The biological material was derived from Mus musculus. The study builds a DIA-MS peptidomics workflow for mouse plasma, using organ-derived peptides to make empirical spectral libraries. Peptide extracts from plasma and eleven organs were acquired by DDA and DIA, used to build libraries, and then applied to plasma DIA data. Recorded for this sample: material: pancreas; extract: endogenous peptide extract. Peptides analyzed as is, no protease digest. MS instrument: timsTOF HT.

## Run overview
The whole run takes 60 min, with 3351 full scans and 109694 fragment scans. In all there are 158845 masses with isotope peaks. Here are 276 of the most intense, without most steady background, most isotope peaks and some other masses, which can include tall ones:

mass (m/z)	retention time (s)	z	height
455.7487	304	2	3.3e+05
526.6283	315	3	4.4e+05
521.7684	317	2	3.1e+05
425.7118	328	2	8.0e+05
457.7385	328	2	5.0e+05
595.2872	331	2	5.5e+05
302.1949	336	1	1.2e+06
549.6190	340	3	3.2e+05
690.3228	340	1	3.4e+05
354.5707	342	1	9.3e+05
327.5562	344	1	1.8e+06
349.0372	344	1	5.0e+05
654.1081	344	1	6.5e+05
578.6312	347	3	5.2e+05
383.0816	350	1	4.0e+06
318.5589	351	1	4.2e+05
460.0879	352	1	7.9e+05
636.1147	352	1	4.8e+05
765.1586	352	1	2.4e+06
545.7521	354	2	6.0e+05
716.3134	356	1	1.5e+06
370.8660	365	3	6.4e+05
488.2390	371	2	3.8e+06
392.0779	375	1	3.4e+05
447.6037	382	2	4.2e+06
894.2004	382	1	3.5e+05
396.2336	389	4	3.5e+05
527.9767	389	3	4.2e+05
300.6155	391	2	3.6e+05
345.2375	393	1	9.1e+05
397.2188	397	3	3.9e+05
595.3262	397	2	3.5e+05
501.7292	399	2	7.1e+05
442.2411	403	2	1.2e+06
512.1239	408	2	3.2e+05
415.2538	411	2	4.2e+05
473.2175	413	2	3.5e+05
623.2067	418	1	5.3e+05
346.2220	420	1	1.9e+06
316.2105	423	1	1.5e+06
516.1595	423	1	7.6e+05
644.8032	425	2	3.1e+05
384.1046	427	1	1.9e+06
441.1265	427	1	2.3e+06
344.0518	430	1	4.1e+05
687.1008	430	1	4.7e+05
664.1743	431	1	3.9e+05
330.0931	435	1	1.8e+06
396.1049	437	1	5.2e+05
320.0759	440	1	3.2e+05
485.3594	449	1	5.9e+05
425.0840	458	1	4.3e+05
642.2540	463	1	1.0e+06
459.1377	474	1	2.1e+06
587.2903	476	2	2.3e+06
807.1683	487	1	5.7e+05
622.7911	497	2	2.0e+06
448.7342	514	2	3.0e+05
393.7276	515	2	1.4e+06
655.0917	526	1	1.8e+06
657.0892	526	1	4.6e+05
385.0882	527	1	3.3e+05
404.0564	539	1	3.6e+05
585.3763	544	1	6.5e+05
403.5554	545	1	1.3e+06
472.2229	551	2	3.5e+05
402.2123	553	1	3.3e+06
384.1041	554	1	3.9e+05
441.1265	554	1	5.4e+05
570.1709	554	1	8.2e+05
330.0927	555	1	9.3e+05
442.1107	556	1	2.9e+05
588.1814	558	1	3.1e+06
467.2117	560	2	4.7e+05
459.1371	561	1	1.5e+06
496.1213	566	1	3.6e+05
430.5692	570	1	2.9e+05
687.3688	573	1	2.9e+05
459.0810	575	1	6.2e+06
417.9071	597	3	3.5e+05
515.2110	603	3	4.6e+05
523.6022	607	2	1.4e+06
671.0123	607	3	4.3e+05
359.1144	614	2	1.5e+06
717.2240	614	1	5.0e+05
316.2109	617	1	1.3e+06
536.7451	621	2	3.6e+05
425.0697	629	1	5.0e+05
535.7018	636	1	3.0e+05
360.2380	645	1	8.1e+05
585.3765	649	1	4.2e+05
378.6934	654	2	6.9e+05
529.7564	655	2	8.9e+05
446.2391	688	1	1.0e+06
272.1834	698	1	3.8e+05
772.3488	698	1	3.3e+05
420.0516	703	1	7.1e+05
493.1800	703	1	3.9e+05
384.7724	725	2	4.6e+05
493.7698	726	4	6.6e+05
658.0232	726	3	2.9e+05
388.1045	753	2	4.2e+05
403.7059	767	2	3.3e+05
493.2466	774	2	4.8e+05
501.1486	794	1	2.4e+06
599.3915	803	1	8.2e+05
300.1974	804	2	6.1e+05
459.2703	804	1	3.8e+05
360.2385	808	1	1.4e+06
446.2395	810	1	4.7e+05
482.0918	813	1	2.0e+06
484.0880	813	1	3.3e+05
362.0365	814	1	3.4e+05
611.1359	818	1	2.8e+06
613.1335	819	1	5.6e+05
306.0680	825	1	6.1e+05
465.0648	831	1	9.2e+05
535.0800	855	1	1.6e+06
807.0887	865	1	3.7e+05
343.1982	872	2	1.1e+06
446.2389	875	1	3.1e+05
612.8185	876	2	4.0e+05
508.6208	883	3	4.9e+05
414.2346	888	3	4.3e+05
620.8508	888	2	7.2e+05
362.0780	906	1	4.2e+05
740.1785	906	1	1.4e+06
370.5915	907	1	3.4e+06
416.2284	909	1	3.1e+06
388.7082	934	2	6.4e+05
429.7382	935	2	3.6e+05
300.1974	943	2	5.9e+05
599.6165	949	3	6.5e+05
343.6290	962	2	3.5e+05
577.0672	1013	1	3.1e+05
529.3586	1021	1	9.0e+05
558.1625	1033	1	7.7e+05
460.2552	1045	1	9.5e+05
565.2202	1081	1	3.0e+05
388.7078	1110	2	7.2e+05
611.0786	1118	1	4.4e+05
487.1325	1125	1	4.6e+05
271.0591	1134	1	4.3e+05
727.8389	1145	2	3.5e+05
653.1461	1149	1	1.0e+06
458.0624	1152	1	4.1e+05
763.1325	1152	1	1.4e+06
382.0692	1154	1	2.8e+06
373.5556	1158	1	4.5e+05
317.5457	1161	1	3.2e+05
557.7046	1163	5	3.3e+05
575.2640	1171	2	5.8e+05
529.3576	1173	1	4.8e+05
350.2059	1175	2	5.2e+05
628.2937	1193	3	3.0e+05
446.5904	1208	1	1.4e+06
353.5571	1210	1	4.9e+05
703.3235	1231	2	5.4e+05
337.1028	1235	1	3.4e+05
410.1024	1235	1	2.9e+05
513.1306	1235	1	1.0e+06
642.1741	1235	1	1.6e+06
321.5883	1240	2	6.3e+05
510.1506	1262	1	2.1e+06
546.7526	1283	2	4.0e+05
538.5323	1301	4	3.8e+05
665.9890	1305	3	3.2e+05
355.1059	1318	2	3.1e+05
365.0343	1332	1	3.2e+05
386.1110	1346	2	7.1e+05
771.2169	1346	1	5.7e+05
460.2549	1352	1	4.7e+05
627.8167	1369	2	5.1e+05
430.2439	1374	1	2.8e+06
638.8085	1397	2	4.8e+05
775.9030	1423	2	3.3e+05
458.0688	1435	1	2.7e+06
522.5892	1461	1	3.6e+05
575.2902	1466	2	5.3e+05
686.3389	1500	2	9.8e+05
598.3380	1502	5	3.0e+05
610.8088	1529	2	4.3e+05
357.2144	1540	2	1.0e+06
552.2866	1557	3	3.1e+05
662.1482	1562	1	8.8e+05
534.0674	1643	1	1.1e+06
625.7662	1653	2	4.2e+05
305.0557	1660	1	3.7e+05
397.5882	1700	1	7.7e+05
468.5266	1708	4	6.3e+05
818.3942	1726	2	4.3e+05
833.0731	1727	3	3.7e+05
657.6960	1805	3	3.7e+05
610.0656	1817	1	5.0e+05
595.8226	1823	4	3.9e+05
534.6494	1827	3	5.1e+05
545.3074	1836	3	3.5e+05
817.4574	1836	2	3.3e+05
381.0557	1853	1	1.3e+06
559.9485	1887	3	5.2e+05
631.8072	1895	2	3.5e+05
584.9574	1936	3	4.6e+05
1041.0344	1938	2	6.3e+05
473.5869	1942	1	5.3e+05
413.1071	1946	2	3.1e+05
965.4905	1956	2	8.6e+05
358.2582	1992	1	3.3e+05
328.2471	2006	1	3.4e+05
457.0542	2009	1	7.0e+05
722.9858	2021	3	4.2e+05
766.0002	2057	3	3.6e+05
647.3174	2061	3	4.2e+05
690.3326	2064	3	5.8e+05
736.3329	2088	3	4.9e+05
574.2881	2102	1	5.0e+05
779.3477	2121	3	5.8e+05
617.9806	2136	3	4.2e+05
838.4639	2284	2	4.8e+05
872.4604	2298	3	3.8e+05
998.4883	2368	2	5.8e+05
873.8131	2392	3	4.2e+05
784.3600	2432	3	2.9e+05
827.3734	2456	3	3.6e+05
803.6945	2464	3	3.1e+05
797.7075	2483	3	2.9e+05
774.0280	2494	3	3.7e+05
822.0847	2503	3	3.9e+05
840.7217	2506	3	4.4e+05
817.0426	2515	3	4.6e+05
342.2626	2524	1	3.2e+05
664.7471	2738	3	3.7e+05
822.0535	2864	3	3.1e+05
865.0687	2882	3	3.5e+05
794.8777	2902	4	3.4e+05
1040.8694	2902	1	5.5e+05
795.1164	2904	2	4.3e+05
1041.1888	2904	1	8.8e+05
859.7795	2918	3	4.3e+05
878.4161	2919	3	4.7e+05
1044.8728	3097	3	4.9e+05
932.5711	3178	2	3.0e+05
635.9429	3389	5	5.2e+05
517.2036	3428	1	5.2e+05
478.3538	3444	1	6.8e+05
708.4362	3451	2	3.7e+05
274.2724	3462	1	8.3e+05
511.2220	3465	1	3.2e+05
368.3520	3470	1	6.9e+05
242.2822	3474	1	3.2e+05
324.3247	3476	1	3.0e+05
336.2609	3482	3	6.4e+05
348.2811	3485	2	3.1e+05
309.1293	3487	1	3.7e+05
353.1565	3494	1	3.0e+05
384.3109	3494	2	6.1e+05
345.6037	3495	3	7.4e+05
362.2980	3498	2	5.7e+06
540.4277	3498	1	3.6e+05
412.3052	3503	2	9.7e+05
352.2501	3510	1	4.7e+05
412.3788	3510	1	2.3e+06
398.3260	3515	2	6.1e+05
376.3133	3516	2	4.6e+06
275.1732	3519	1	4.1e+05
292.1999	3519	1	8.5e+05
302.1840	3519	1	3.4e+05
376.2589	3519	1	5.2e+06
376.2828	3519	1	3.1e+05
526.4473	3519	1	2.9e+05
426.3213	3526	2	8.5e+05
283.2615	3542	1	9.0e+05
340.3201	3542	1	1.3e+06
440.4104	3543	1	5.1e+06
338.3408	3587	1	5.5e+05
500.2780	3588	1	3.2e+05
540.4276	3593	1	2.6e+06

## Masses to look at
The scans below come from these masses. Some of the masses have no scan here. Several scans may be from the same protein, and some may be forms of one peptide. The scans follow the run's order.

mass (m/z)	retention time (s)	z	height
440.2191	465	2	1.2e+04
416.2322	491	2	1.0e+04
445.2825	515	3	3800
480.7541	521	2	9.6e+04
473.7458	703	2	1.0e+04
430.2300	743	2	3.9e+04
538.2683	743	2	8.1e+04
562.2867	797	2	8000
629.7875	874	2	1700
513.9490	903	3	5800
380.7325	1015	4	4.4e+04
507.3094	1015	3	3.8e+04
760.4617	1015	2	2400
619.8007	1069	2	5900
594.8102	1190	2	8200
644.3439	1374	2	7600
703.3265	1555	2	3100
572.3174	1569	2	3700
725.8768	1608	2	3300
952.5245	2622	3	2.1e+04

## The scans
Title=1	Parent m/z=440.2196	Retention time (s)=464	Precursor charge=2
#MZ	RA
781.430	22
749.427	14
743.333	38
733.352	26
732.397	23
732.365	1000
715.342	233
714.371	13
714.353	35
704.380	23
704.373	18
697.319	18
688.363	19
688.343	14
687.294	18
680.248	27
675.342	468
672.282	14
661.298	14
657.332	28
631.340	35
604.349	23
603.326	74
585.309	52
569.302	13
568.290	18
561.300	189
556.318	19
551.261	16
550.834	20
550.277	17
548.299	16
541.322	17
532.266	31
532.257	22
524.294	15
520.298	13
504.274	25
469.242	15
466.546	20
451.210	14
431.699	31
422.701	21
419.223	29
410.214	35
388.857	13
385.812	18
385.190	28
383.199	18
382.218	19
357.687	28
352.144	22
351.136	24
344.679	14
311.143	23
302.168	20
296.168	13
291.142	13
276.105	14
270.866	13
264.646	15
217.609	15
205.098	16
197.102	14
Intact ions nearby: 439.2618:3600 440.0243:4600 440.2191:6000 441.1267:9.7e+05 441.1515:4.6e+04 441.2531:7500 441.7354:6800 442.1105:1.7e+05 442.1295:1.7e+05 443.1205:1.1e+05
Plausible peptides:
- FGNGRVTE (confidence 99%)
Fragment annotation:
504.274  y4
561.300  y5
675.342  y6
205.098  b2
532.266  b5
631.340  b6
732.365  b7
657.332  y6-H2O
714.353  y7-H2O
714.371  b7-H2O
715.342  b7-NH3
357.687  b7-H2O²⁺
291.142  a3
704.380  a7
431.699  precursor-NH3²⁺

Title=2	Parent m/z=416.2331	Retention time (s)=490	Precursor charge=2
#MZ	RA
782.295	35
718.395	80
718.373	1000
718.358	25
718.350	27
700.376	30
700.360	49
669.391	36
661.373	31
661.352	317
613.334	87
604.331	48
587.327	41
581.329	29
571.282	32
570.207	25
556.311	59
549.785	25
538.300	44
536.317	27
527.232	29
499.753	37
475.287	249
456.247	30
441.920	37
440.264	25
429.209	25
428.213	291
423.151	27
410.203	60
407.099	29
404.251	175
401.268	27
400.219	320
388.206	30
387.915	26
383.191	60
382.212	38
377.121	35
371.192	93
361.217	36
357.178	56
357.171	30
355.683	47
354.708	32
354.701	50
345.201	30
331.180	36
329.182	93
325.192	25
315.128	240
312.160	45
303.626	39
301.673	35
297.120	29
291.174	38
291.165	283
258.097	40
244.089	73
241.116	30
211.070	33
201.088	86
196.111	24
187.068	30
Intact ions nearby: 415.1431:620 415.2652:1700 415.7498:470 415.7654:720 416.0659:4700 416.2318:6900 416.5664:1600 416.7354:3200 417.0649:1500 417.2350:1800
Plausible peptides:
- LGGEAIKGS (confidence 99%)
Fragment annotation:
291.165  y3
404.251  y4
475.287  y5
604.331  y6
661.352  y7
331.180  y7²⁺
718.373  y8
357.178  b4
428.213  b5
669.391  b7
700.360  y8-H2O
410.203  b5-H2O
354.708  b8-H2O²⁺
329.182  a4
400.219  a5
201.088  internal EA
315.128  internal GGEA
371.192  internal GEAI

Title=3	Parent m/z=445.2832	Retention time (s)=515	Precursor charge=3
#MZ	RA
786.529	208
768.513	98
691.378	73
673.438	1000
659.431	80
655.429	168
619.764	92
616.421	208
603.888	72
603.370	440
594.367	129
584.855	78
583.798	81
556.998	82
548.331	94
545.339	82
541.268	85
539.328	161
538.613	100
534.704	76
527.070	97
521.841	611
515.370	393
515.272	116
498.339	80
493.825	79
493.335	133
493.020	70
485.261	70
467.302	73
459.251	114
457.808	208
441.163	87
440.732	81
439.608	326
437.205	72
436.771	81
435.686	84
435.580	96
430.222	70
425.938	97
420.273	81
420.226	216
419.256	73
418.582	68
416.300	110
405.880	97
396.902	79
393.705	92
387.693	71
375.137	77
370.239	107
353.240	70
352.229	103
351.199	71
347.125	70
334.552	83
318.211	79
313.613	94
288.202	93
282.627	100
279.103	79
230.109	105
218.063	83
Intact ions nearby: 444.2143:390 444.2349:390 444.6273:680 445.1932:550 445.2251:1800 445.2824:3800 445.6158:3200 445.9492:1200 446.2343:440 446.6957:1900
Plausible peptides:
- KYGAKLGTVIRK (confidence 99%)
Fragment annotation:
416.300  y3
515.370  y4
616.421  y5
673.438  y6
786.529  y7
457.808  y8²⁺
493.335  y9²⁺
521.841  y10²⁺
603.370  y11²⁺
420.226  b4
594.367  b11²⁺
498.339  y4-NH3
655.429  y6-H2O
768.513  y7-H2O
351.199  b7-NH3²⁺
439.608  precursor-NH3³⁺

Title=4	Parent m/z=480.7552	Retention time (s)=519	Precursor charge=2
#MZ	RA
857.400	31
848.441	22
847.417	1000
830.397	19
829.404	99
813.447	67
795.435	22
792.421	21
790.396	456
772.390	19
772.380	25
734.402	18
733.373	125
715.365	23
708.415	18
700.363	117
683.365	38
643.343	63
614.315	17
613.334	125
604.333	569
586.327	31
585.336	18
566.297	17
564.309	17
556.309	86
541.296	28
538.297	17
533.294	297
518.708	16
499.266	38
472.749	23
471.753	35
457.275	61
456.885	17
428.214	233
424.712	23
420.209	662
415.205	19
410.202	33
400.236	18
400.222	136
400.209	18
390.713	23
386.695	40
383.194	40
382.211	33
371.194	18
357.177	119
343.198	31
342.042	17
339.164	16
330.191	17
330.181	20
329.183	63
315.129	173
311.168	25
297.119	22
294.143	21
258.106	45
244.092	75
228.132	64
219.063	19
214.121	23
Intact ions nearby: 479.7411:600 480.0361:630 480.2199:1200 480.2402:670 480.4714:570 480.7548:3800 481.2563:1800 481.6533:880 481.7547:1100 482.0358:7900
Relative to scan 2, this peptide measures about 129.04 Da heavier. Shared peaks include that scan's b4 and b5. Moved by the same mass: that scan's y3 to 420.209 (y4 here), y4 to 533.294 (y5 here), y5 to 604.333 (y6 here), y6 to 733.373 (y7 here), y7 to 790.396 (y8 here).
Plausible peptides:
- LGGEAIKGSE (confidence 99%)
Fragment annotation:
420.209  y4
533.294  y5
604.333  y6
733.373  y7
790.396  y8
847.417  y9
228.132  b3
357.177  b4
428.214  b5
541.296  b6
813.447  b9
715.365  y7-H2O
772.380  y8-H2O
386.695  y8-H2O²⁺
829.404  y9-H2O
830.397  y9-NH3
415.205  y9-H2O²⁺
339.164  b4-H2O
410.202  b5-H2O
795.435  b9-H2O
329.183  a4
400.222  a5
471.753  precursor-H2O²⁺
244.092  internal GGE
258.106  internal GEA
315.129  internal GGEA
371.194  internal GEAI

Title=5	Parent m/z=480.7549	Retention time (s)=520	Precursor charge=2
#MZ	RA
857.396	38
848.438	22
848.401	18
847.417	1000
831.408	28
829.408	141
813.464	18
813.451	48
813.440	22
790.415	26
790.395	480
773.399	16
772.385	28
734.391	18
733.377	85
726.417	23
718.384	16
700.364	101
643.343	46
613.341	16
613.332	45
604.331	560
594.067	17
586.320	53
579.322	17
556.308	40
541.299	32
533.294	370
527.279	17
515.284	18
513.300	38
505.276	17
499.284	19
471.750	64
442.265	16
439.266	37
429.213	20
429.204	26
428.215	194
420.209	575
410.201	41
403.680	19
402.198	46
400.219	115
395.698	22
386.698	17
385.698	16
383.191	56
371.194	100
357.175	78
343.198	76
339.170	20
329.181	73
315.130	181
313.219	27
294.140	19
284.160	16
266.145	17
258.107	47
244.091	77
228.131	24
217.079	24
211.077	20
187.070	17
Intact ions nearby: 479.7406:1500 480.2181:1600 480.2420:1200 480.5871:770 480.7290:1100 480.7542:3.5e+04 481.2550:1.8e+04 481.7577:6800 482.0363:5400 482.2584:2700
Same precursor as scan 4 and at about the same time. The peaks in common include that scan's b6, b9, y4, y5, y6, y7, y8 and y9.
Plausible peptides:
- LGGEAIKGSE (confidence 99%)
Fragment annotation:
420.209  y4
533.294  y5
604.331  y6
733.377  y7
790.395  y8
395.698  y8²⁺
847.417  y9
357.175  b4
428.215  b5
541.299  b6
726.417  b8
813.451  b9
217.079  y2-H2O
402.198  y4-H2O
515.284  y5-H2O
586.320  y6-H2O
772.385  y8-H2O
386.698  y8-H2O²⁺
829.408  y9-H2O
339.170  b4-H2O
410.201  b5-H2O
329.181  a4
400.219  a5
471.750  precursor-H2O²⁺
187.070  internal GE
258.107  internal GEA
315.130  internal GGEA
371.194  internal GEAI
442.265  internal EAIK

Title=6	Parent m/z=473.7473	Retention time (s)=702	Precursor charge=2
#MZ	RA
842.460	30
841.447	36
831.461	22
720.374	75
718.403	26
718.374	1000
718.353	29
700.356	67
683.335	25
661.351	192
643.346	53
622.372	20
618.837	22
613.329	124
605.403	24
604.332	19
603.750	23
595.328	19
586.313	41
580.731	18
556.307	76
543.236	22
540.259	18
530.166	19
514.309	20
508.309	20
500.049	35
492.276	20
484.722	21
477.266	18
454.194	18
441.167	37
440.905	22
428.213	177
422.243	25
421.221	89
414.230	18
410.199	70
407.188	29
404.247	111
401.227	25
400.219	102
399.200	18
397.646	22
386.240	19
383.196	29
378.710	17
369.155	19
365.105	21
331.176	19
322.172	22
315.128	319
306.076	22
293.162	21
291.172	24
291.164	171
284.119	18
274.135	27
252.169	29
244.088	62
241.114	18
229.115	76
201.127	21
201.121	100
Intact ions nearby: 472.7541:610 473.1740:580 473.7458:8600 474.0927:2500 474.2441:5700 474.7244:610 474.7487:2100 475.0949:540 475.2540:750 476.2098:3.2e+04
Compared with scan 2, the neutral mass is about 115.03 Da heavier. The peaks in common include scan 2's y3, y4, y6, y7, y7²⁺ and y8. Shifted by that mass: that scan's b5 to 543.236 (b6 here).
Plausible peptides:
- DLGGEAIKGS (confidence 99%)
Fragment annotation:
291.164  y3
404.247  y4
604.332  y6
661.351  y7
331.176  y7²⁺
718.374  y8
831.461  y9
229.115  b2
543.236  b6
841.447  b9
421.221  b9²⁺
274.135  y3-NH3
386.240  y4-H2O
586.313  y6-H2O
643.346  y7-H2O
322.172  y7-H2O²⁺
700.356  y8-H2O
454.194  b5-H2O
201.121  a2
315.128  internal GGEA

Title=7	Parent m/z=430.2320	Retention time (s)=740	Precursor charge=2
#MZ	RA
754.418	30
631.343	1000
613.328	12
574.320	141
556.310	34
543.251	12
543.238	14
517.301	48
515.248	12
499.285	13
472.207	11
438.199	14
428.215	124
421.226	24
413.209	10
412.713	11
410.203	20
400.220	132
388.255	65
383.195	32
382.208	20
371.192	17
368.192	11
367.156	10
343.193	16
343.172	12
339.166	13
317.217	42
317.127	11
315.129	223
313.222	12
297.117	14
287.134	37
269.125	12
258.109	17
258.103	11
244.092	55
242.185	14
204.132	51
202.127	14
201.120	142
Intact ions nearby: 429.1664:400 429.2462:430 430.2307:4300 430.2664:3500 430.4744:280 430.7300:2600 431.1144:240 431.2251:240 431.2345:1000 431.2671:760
Relative to scan 6, the neutral mass is about 87.03 Da lighter. Shared peaks include scan 6's b6. Shifted by that mass: that scan's y3 to 204.132 (y2 here), y4 to 317.217 (y3 here), y6 to 517.301 (y5 here), y7 to 574.320 (y6 here), y8 to 631.343 (y7 here).
Plausible peptides:
- DLGGEAIKG (confidence 99%)
Fragment annotation:
204.132  y2
317.217  y3
388.255  y4
517.301  y5
574.320  y6
631.343  y7
472.207  b5
543.238  b6
499.285  y5-H2O
556.310  y6-H2O
613.328  y7-H2O
201.120  a2
515.248  a6
421.226  precursor-H2O²⁺
242.185  internal IK
244.092  internal GGE
258.109  internal GEA
313.222  internal AIK
315.129  internal GGEA
371.192  internal GEAI

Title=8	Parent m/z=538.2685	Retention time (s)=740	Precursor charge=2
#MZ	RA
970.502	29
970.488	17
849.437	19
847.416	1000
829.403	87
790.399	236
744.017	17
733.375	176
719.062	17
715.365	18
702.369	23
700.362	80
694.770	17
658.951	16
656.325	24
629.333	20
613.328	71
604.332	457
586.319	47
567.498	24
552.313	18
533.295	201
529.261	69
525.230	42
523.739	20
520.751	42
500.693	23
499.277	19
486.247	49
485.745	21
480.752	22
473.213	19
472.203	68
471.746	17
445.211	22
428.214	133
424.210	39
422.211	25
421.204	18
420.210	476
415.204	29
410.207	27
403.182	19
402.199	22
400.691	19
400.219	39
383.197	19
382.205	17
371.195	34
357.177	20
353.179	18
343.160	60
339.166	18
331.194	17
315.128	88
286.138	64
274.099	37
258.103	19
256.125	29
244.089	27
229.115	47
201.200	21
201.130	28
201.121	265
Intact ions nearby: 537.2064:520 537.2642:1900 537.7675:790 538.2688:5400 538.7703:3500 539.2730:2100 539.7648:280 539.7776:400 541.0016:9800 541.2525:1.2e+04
Compared with scan 4, this peptide measures about 115.03 Da heavier. Recurring here: scan 4's y4, y5, y6, y7, y8 and y9. Shifted by that mass: scan 4's b3 to 343.160 (b4 here), b4 to 472.203 (b5 here), b6 to 656.325 (b7 here).
Plausible peptides:
- DLGGEAIKGSE (confidence 99%)
Fragment annotation:
420.210  y4
533.295  y5
604.332  y6
733.375  y7
790.399  y8
847.416  y9
424.210  y9²⁺
480.752  y10²⁺
229.115  b2
286.138  b3
343.160  b4
472.203  b5
656.325  b7
274.099  y3-H2O
402.199  y4-H2O
403.182  y4-NH3
586.319  y6-H2O
715.365  y7-H2O
829.403  y9-H2O
415.204  y9-H2O²⁺
471.746  y10-H2O²⁺
525.230  b6-H2O
201.121  a2
529.261  precursor-H2O²⁺
315.128  internal GGEA
357.177  internal LGGE
371.195  internal GEAI

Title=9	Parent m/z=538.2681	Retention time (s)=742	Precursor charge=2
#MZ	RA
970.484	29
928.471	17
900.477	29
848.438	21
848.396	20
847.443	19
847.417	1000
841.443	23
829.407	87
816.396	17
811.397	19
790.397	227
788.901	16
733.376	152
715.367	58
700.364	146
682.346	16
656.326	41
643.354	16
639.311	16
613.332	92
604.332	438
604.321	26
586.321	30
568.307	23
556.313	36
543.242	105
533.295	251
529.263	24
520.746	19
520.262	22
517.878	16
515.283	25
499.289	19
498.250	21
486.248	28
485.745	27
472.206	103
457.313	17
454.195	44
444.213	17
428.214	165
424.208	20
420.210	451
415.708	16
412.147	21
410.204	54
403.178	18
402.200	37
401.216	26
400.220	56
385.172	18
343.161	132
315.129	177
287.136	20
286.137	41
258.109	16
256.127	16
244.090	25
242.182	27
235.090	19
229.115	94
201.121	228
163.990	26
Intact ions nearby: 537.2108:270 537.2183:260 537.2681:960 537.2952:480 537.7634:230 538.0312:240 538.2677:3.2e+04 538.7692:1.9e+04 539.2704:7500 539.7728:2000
Same precursor as scan 8 and at about the same time. The peaks in common include scan 8's b7, y4, y5, y6, y7, y8, y9 and y9²⁺.
Plausible peptides:
- DLGGEAIKGSE (confidence 99%)
Fragment annotation:
235.090  y2
420.210  y4
533.295  y5
604.332  y6
733.376  y7
790.397  y8
847.417  y9
424.208  y9²⁺
229.115  b2
286.137  b3
343.161  b4
472.206  b5
543.242  b6
656.326  b7
841.443  b9
928.471  b10
402.200  y4-H2O
403.178  y4-NH3
515.283  y5-H2O
586.321  y6-H2O
715.367  y7-H2O
829.407  y9-H2O
454.195  b5-H2O
201.121  a2
444.213  a5
900.477  a10
529.263  precursor-H2O²⁺
258.109  internal GEA
315.129  internal GGEA

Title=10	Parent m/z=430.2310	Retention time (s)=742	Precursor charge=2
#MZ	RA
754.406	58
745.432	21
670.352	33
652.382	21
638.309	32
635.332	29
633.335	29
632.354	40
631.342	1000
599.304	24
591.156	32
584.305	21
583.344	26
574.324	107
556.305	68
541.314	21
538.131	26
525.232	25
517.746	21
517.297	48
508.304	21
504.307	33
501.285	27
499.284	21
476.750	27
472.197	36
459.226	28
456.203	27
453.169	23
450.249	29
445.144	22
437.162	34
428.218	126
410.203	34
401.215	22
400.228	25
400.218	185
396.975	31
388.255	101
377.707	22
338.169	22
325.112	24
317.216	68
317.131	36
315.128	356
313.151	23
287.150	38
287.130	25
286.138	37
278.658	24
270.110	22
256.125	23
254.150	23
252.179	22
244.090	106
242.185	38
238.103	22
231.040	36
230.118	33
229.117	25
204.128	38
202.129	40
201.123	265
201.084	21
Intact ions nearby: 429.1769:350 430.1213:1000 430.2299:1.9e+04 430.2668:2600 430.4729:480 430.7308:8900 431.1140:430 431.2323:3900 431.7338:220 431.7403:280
Same precursor as scan 7 and at about the same time. Recurring here: scan 7's b5, y3, y4, y5, y6 and y7.
Plausible peptides:
- DLGGEAIKG (confidence 99%)
Fragment annotation:
317.216  y3
388.255  y4
517.297  y5
574.324  y6
631.342  y7
229.117  b2
286.138  b3
472.197  b5
499.284  y5-H2O
556.305  y6-H2O
278.658  y6-H2O²⁺
525.232  b6-H2O
638.309  b7-H2O
201.123  a2
201.084  internal EA
242.185  internal IK
244.090  internal GGE
315.128  internal GGEA

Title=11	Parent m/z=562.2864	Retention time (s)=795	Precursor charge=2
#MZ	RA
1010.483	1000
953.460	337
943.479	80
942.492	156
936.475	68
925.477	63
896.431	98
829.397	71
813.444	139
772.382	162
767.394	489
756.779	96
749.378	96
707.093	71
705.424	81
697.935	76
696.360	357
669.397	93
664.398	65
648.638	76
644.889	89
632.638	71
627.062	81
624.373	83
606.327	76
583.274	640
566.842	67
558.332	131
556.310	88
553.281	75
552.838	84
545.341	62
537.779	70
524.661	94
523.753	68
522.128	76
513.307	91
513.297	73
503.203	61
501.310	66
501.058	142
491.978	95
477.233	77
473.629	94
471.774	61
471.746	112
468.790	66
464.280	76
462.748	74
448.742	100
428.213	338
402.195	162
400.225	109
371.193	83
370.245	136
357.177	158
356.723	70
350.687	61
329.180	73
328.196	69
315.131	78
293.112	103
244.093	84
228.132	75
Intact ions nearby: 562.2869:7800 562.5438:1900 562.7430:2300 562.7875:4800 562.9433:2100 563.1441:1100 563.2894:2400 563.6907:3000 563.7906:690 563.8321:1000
Relative to scan 4, this peptide measures about 163.06 Da heavier. Shared peaks include scan 4's b3, b4, b5 and b9. Moved by the same mass: scan 4's y4 to 583.274 (y5 here), y5 to 696.360 (y6 here), y6 to 767.394 (y7 here), y7 to 896.431 (y8 here), y8 to 953.460 (y9 here).
Plausible peptides:
- LGGEAIKGSEY (confidence 99%)
Fragment annotation:
583.274  y5
696.360  y6
767.394  y7
896.431  y8
953.460  y9
477.233  y9²⁺
1010.483  y10
228.132  b3
357.177  b4
428.213  b5
669.397  b7
813.444  b9
942.492  b10
471.746  b10²⁺
293.112  y2-H2O
749.378  y7-H2O
925.477  b10-NH3
462.748  b10-H2O²⁺
329.180  a4
553.281  precursor-H2O²⁺
244.093  internal GGE
315.131  internal GGEA
370.245  internal AIKG
371.193  internal GEAI

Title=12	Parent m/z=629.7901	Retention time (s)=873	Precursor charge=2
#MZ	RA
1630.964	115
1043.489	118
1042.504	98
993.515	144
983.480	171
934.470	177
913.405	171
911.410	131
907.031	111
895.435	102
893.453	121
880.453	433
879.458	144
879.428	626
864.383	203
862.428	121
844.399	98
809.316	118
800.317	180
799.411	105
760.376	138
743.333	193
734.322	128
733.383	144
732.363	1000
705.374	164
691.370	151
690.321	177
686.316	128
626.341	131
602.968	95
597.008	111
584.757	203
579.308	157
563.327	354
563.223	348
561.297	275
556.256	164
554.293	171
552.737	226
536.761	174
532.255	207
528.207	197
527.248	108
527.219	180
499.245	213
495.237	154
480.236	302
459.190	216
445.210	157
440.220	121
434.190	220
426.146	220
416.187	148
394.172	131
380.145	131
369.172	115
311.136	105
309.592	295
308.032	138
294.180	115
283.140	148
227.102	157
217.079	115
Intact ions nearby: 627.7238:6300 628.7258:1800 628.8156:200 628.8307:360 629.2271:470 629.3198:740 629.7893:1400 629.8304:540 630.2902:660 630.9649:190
Plausible peptides:
- SEYFGNGRVTE (confidence 95%)
Fragment annotation:
561.297  y5
732.363  y7
879.428  y8
440.220  y8²⁺
1042.504  y9
217.079  b2
380.145  b3
527.219  b4
911.410  b8
556.256  b10²⁺

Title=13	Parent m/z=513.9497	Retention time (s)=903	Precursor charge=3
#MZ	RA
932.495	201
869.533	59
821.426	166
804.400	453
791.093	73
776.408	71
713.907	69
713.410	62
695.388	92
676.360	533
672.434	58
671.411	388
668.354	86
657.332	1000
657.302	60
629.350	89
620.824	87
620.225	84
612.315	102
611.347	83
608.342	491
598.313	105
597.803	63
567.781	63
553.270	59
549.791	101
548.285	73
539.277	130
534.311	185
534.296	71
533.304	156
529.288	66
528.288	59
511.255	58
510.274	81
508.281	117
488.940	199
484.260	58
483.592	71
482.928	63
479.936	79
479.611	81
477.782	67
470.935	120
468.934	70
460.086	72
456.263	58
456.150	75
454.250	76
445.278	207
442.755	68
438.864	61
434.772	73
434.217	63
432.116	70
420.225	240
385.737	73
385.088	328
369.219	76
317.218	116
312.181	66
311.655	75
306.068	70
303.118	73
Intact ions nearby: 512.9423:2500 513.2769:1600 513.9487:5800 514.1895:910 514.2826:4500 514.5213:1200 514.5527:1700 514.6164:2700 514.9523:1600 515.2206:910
Plausible peptides:
- NGRVTEFKYGAKLG (confidence 99%)
Fragment annotation:
317.218  y3
445.278  y5
608.342  y6
528.288  b5
657.332  b6
804.400  b7
932.495  b8
548.285  b9²⁺
612.315  b11²⁺
676.360  b12²⁺
510.274  b5-H2O
539.277  b9-H2O²⁺
776.408  a7
420.225  internal KYGA

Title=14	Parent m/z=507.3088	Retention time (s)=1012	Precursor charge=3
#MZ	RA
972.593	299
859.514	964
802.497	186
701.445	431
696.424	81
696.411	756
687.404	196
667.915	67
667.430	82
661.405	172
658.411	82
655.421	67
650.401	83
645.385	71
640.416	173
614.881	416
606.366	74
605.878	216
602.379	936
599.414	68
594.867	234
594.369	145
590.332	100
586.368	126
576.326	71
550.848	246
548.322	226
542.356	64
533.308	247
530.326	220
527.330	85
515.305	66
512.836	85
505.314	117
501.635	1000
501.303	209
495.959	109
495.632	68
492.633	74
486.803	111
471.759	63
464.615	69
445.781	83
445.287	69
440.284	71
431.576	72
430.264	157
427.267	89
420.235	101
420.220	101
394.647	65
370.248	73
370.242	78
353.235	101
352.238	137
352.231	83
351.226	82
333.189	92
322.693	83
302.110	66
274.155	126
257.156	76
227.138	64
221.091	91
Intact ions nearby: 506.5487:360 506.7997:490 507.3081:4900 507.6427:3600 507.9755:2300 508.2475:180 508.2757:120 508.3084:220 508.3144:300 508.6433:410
Compared with scan 3, this peptide measures about 186.08 Da heavier. Shared peaks include scan 3's b4 and b11²⁺. Shifted by that mass: scan 3's y3 to 602.379 (y4 here), y4 to 701.445 (y5 here), y5 to 802.497 (y6 here), y6 to 859.514 (y7 here), y7 to 972.593 (y8 here).
Plausible peptides:
- KYGAKLGTVIRKW (confidence 99%)
Fragment annotation:
333.189  y2
602.379  y4
701.445  y5
351.226  y5²⁺
802.497  y6
859.514  y7
430.264  y7²⁺
972.593  y8
486.803  y8²⁺
550.848  y9²⁺
586.368  y10²⁺
614.881  y11²⁺
696.411  y12²⁺
420.220  b4
548.322  b5
661.405  b6
594.369  b11²⁺
658.411  b12²⁺
605.878  y11-H2O²⁺
606.366  y11-NH3²⁺
687.404  y12-H2O²⁺
274.155  b2-H2O
322.693  b6-NH3²⁺
501.303  precursor-H2O³⁺
501.635  precursor-NH3³⁺
221.091  internal YG
370.242  internal GAKL

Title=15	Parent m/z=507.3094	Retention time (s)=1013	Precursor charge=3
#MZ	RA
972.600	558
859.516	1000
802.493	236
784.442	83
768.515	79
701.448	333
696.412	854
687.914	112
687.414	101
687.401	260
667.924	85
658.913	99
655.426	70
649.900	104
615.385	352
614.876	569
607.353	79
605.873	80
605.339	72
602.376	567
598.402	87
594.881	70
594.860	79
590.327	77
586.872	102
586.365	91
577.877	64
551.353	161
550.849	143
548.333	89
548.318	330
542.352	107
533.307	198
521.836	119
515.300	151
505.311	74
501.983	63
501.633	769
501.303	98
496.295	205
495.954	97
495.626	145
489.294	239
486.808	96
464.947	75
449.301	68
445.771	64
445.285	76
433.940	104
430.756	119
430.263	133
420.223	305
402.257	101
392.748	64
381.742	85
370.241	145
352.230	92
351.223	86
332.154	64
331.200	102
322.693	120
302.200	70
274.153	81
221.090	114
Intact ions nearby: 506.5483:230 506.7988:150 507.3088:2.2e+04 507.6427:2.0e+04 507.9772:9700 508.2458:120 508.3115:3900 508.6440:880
The same precursor as scan 14 and at about the same time. Shared peaks include that scan's y7, y7²⁺, y8, y8²⁺, y9²⁺, y10²⁺, y11²⁺ and y12²⁺.
Plausible peptides:
- KYGAKLGTVIRKW (confidence 99%)
Fragment annotation:
489.294  y3
602.376  y4
701.448  y5
351.223  y5²⁺
802.493  y6
859.516  y7
430.263  y7²⁺
972.600  y8
486.808  y8²⁺
550.849  y9²⁺
586.365  y10²⁺
614.876  y11²⁺
696.412  y12²⁺
420.223  b4
548.318  b5
331.200  b6²⁺
392.748  y6-H2O²⁺
605.873  y11-H2O²⁺
687.401  y12-H2O²⁺
274.153  b2-H2O
332.154  b3-NH3
322.693  b6-NH3²⁺
649.900  b12-NH3²⁺
501.303  precursor-H2O³⁺
501.633  precursor-NH3³⁺
221.090  internal YG
551.353  y9²⁺ iso1
586.872  y10²⁺ iso1

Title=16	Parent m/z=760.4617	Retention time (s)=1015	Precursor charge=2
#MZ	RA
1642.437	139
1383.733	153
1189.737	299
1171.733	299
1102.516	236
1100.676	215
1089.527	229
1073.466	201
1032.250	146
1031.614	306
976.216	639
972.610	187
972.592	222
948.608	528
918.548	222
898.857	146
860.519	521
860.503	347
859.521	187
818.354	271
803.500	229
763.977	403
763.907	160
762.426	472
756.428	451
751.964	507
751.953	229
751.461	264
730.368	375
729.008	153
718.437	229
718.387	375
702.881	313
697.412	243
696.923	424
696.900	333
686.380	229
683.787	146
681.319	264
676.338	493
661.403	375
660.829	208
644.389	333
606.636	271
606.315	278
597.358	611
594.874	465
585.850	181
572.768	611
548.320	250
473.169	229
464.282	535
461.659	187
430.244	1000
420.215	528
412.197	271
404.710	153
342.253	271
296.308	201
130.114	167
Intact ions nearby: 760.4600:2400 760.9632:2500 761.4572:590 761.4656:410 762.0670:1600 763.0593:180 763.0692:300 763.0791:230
Same neutral mass as scan 15, at another charge and at about the same time. The peaks in common include scan 15's b5, y7 and y8.
Plausible peptides:
- KYGAKLGTVIRKW (confidence 98%)
Fragment annotation:
859.521  y7
972.592  y8
1100.676  y9
1171.733  y10
548.320  b5
661.403  b6
718.437  b7
918.548  b9
1031.614  b10
644.389  b6-NH3
585.850  b11-NH3²⁺
751.461  precursor-H2O²⁺
751.953  precursor-NH3²⁺

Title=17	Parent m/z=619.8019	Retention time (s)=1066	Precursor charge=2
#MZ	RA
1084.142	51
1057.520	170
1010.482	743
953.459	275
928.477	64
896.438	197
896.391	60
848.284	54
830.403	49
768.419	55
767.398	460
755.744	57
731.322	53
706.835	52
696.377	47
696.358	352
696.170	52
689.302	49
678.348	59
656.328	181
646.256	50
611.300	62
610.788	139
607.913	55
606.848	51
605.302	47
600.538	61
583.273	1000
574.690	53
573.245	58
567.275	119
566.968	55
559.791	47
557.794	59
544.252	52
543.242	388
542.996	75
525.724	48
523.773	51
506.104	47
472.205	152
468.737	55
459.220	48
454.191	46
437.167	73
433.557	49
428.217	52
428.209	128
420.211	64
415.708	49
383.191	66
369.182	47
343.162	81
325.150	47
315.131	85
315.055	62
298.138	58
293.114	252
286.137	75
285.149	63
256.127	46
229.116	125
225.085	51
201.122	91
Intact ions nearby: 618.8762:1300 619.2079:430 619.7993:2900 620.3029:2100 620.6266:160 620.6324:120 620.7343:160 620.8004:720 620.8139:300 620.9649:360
Relative to scan 11, the neutral mass is about 115.03 Da heavier. Shared peaks include that scan's y5, y6, y7, y8, y9 and y10. Shifted by that mass: scan 11's b3 to 343.162 (b4 here), b4 to 472.205 (b5 here), b5 to 543.242 (b6 here), b9 to 928.477 (b10 here), b10 to 1057.520 (b11 here).
Plausible peptides:
- DLGGEAIKGSEY (confidence 99%)
Fragment annotation:
583.273  y5
696.358  y6
767.398  y7
896.438  y8
953.459  y9
1010.482  y10
229.116  b2
286.137  b3
343.162  b4
472.205  b5
543.242  b6
656.328  b7
928.477  b10
1057.520  b11
293.114  y2-H2O
437.167  y4-H2O
678.348  y6-H2O
325.150  b4-H2O
454.191  b5-H2O
201.122  a2
315.131  internal GGEA

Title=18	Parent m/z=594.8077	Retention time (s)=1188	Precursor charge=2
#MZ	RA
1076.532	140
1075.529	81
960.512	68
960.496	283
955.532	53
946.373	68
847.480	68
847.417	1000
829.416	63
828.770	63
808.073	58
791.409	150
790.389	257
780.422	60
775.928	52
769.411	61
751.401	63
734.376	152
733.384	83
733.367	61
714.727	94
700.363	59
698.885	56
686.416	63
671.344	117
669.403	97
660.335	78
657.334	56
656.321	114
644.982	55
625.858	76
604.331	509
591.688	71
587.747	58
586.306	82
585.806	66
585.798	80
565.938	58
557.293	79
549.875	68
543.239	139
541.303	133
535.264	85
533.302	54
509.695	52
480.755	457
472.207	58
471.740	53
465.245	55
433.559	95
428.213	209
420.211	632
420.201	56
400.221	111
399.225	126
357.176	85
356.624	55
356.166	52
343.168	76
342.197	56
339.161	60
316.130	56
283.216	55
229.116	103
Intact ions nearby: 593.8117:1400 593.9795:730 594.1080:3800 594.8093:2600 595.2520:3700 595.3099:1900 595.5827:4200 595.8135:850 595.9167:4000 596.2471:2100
Compared with scan 8, the neutral mass is about 113.08 Da heavier. The peaks in common include scan 8's y4, y5, y6, y7, y8, y9 and y10²⁺. Moved by the same mass: scan 8's b2 to 342.197 (b3 here), b3 to 399.225 (b4 here), b7 to 769.411 (b8 here).
Plausible peptides:
- IDLGGEAIKGSE (confidence 99%)
Fragment annotation:
420.211  y4
533.302  y5
604.331  y6
733.367  y7
790.389  y8
847.417  y9
960.496  y10
480.755  y10²⁺
1075.529  y11
229.116  b2
342.197  b3
399.225  b4
656.321  b7
769.411  b8
829.416  y9-H2O
471.740  y10-H2O²⁺
751.401  b8-H2O
585.806  precursor-H2O²⁺
586.306  precursor-NH3²⁺
357.176  internal LGGE

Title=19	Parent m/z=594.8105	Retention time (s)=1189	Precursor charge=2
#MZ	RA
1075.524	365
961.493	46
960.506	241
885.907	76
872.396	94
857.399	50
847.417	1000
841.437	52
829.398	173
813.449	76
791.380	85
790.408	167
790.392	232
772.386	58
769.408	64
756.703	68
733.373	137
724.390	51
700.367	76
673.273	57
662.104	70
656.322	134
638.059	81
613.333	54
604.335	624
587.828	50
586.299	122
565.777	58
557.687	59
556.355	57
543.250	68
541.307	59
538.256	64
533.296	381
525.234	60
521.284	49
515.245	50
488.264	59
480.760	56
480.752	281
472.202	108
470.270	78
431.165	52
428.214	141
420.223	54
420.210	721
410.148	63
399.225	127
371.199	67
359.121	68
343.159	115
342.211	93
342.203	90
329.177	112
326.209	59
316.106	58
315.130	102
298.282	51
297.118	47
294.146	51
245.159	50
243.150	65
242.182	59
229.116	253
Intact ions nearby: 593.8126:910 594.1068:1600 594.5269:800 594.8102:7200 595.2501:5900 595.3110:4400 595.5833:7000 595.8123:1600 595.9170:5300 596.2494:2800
Same precursor as scan 18 and at about the same time. Shared peaks include scan 18's y5, y6, y7, y8, y9, y10, y10²⁺ and y11.
Plausible peptides:
- IDLGGEAIKGSE (confidence 99%)
Fragment annotation:
420.210  y4
533.296  y5
604.335  y6
733.373  y7
790.392  y8
847.417  y9
960.506  y10
480.752  y10²⁺
1075.524  y11
229.116  b2
342.203  b3
399.225  b4
656.322  b7
769.408  b8
521.284  b11²⁺
772.386  y8-H2O
829.398  y9-H2O
586.299  precursor-NH3²⁺
315.130  internal GGEA
343.159  internal DLGG

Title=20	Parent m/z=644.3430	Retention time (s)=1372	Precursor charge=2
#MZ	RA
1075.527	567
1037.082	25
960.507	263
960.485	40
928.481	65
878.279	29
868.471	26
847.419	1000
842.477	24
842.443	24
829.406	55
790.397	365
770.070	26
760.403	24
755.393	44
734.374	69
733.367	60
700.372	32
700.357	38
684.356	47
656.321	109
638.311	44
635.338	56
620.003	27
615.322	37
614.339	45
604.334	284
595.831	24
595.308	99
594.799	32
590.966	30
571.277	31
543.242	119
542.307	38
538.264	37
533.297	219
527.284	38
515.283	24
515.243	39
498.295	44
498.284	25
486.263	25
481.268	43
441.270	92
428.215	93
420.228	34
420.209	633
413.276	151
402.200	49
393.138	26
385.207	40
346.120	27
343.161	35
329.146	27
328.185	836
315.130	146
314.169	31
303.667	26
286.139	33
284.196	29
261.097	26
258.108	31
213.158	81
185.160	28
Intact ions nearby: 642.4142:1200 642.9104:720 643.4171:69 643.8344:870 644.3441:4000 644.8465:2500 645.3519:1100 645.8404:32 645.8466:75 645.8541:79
Relative to scan 19, this peptide measures about 99.06 Da heavier. Shared peaks include scan 19's y4, y5, y6, y7, y8, y9, y10 and y11. Moved by the same mass: that scan's b2 to 328.185 (b3 here), b3 to 441.270 (b4 here), b4 to 498.295 (b5 here), b7 to 755.393 (b8 here), b8 to 868.471 (b9 here).
Plausible peptides:
- VIDLGGEAIKGSE (confidence 99%)
Fragment annotation:
420.209  y4
533.297  y5
604.334  y6
733.367  y7
790.397  y8
847.419  y9
960.507  y10
1075.527  y11
538.264  y11²⁺
594.799  y12²⁺
213.158  b2
328.185  b3
441.270  b4
498.295  b5
684.356  b7
755.393  b8
868.471  b9
402.200  y4-H2O
515.283  y5-H2O
829.406  y9-H2O
413.276  a4
635.338  precursor-H2O²⁺
258.108  internal GEA
286.139  internal DLG
314.169  internal EAI
315.130  internal GGEA
343.161  internal DLGG

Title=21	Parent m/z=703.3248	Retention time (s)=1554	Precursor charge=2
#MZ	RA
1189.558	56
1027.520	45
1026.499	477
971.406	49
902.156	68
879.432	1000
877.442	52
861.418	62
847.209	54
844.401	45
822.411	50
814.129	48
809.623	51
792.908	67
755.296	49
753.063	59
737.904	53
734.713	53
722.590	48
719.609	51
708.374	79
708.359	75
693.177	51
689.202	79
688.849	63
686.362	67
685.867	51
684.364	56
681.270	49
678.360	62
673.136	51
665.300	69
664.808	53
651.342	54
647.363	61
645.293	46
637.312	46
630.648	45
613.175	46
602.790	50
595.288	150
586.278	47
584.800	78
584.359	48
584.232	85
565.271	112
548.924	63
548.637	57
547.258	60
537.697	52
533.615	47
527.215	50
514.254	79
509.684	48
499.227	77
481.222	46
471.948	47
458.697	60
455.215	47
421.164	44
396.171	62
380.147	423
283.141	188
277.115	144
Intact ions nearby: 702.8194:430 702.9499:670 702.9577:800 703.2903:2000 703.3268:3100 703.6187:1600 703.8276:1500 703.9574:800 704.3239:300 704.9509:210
Compared with scan 12, this peptide measures about 147.07 Da heavier. Shared peaks include that scan's b3 and b4. Shifted by that mass: that scan's y5 to 708.374 (y6 here), y7 to 879.432 (y8 here), y8 to 1026.499 (y9 here), y9 to 1189.558 (y10 here).
Plausible peptides:
- SEYFGNGRVTEF (confidence 99%)
Fragment annotation:
396.171  y3
651.342  y5
708.374  y6
822.411  y7
879.432  y8
1026.499  y9
1189.558  y10
595.288  y10²⁺
380.147  b3
527.215  b4
584.232  b5
755.296  b7
277.115  y2-H2O
861.418  y8-H2O
586.278  y10-H2O²⁺
547.258  b10-H2O²⁺

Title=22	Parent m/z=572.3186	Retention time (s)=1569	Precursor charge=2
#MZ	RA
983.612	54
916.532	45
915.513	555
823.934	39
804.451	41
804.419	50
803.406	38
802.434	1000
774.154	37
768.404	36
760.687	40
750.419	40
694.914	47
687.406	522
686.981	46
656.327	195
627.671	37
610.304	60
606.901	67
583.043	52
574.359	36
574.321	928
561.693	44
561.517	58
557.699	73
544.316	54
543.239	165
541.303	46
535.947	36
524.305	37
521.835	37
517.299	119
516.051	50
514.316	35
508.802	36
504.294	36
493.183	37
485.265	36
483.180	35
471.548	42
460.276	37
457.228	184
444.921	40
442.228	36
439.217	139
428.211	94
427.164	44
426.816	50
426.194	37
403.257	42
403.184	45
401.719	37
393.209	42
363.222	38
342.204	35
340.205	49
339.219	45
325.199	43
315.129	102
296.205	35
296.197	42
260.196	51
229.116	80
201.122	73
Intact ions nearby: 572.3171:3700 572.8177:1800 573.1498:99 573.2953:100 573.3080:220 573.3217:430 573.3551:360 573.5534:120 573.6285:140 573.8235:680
Plausible peptides:
- EVIDLGGEAIK (confidence 99%)
Fragment annotation:
260.196  y2
460.276  y4
517.299  y5
574.321  y6
687.406  y7
802.434  y8
401.719  y8²⁺
915.513  y9
229.116  b2
342.204  b3
457.228  b4
393.209  y8-NH3²⁺
439.217  b4-H2O
201.122  a2
315.129  internal GGEA

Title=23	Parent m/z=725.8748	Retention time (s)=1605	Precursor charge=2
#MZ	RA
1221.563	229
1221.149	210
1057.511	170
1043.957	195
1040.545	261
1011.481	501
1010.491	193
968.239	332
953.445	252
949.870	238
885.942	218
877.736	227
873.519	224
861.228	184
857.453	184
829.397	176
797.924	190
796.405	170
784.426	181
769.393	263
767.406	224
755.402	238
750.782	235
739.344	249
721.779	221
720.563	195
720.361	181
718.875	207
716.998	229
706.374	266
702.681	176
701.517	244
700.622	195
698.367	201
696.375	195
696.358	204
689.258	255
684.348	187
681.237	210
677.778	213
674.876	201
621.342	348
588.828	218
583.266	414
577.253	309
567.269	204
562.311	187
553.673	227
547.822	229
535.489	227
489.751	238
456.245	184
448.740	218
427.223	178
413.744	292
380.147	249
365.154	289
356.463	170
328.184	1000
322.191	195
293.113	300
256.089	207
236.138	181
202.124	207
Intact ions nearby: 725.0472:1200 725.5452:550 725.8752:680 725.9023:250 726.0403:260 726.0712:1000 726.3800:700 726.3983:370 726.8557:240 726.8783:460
Compared with scan 20, the neutral mass is about 163.06 Da heavier. Recurring here: that scan's b3, b7 and b8. Moved by the same mass: scan 20's y4 to 583.266 (y5 here), y5 to 696.358 (y6 here), y6 to 767.406 (y7 here), y8 to 953.445 (y9 here), y9 to 1010.491 (y10 here).
Plausible peptides:
- VIDLGGEAIKGSEY (confidence 90%)
Fragment annotation:
583.266  y5
696.358  y6
767.406  y7
953.445  y9
1010.491  y10
328.184  b3
684.348  b7
755.402  b8
293.113  y2-H2O
380.147  y3-H2O
1221.563  y12-NH3
562.311  b12-NH3²⁺

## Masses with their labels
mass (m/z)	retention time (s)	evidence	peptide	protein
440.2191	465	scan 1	FGNGRVTE	Amy2a5 (or a close relative)
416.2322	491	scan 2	LGGEAIKGS	Amy2a5
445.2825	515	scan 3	KYGAKLGTVIRK	Amy2a5
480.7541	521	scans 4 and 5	LGGEAIKGSE	Amy2a5
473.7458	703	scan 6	DLGGEAIKGS	Amy2a5
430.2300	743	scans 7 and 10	DLGGEAIKG	Amy2a5
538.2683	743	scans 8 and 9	DLGGEAIKGSE	Amy2a5
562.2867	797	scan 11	LGGEAIKGSEY	Amy2a5
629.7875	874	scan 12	SEYFGNGRVTE	Amy2a5
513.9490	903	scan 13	NGRVTEFKYGAKLG	Amy2a5 (or a close relative)
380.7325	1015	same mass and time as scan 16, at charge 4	KYGAKLGTVIRKW	Amy2a5
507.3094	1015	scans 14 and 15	KYGAKLGTVIRKW	Amy2a5
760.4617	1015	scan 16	KYGAKLGTVIRKW	Amy2a5
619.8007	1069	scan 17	DLGGEAIKGSEY	Amy2a5
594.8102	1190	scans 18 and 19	IDLGGEAIKGSE	Amy2a5
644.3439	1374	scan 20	VIDLGGEAIKGSE	Amy2a5
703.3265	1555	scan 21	SEYFGNGRVTEF	Amy2a5
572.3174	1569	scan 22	EVIDLGGEAIK	Amy2a5
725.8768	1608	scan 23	VIDLGGEAIKGSEY	Amy2a5
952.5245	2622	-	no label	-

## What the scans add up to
- Scans 1, 2, 3, 4, 5, 6, 7, 8, 9, 10, 11, 12, 13, 14, 15, 16, 17, 18, 19, 20, 21, 22 and 23: 17 peptides of Pancreatic alpha-amylase 2a5 (Amy2a5, P00688). These scans cover residues 245-281 of its 508 residues. 2 of the peptides could also come from a close relative.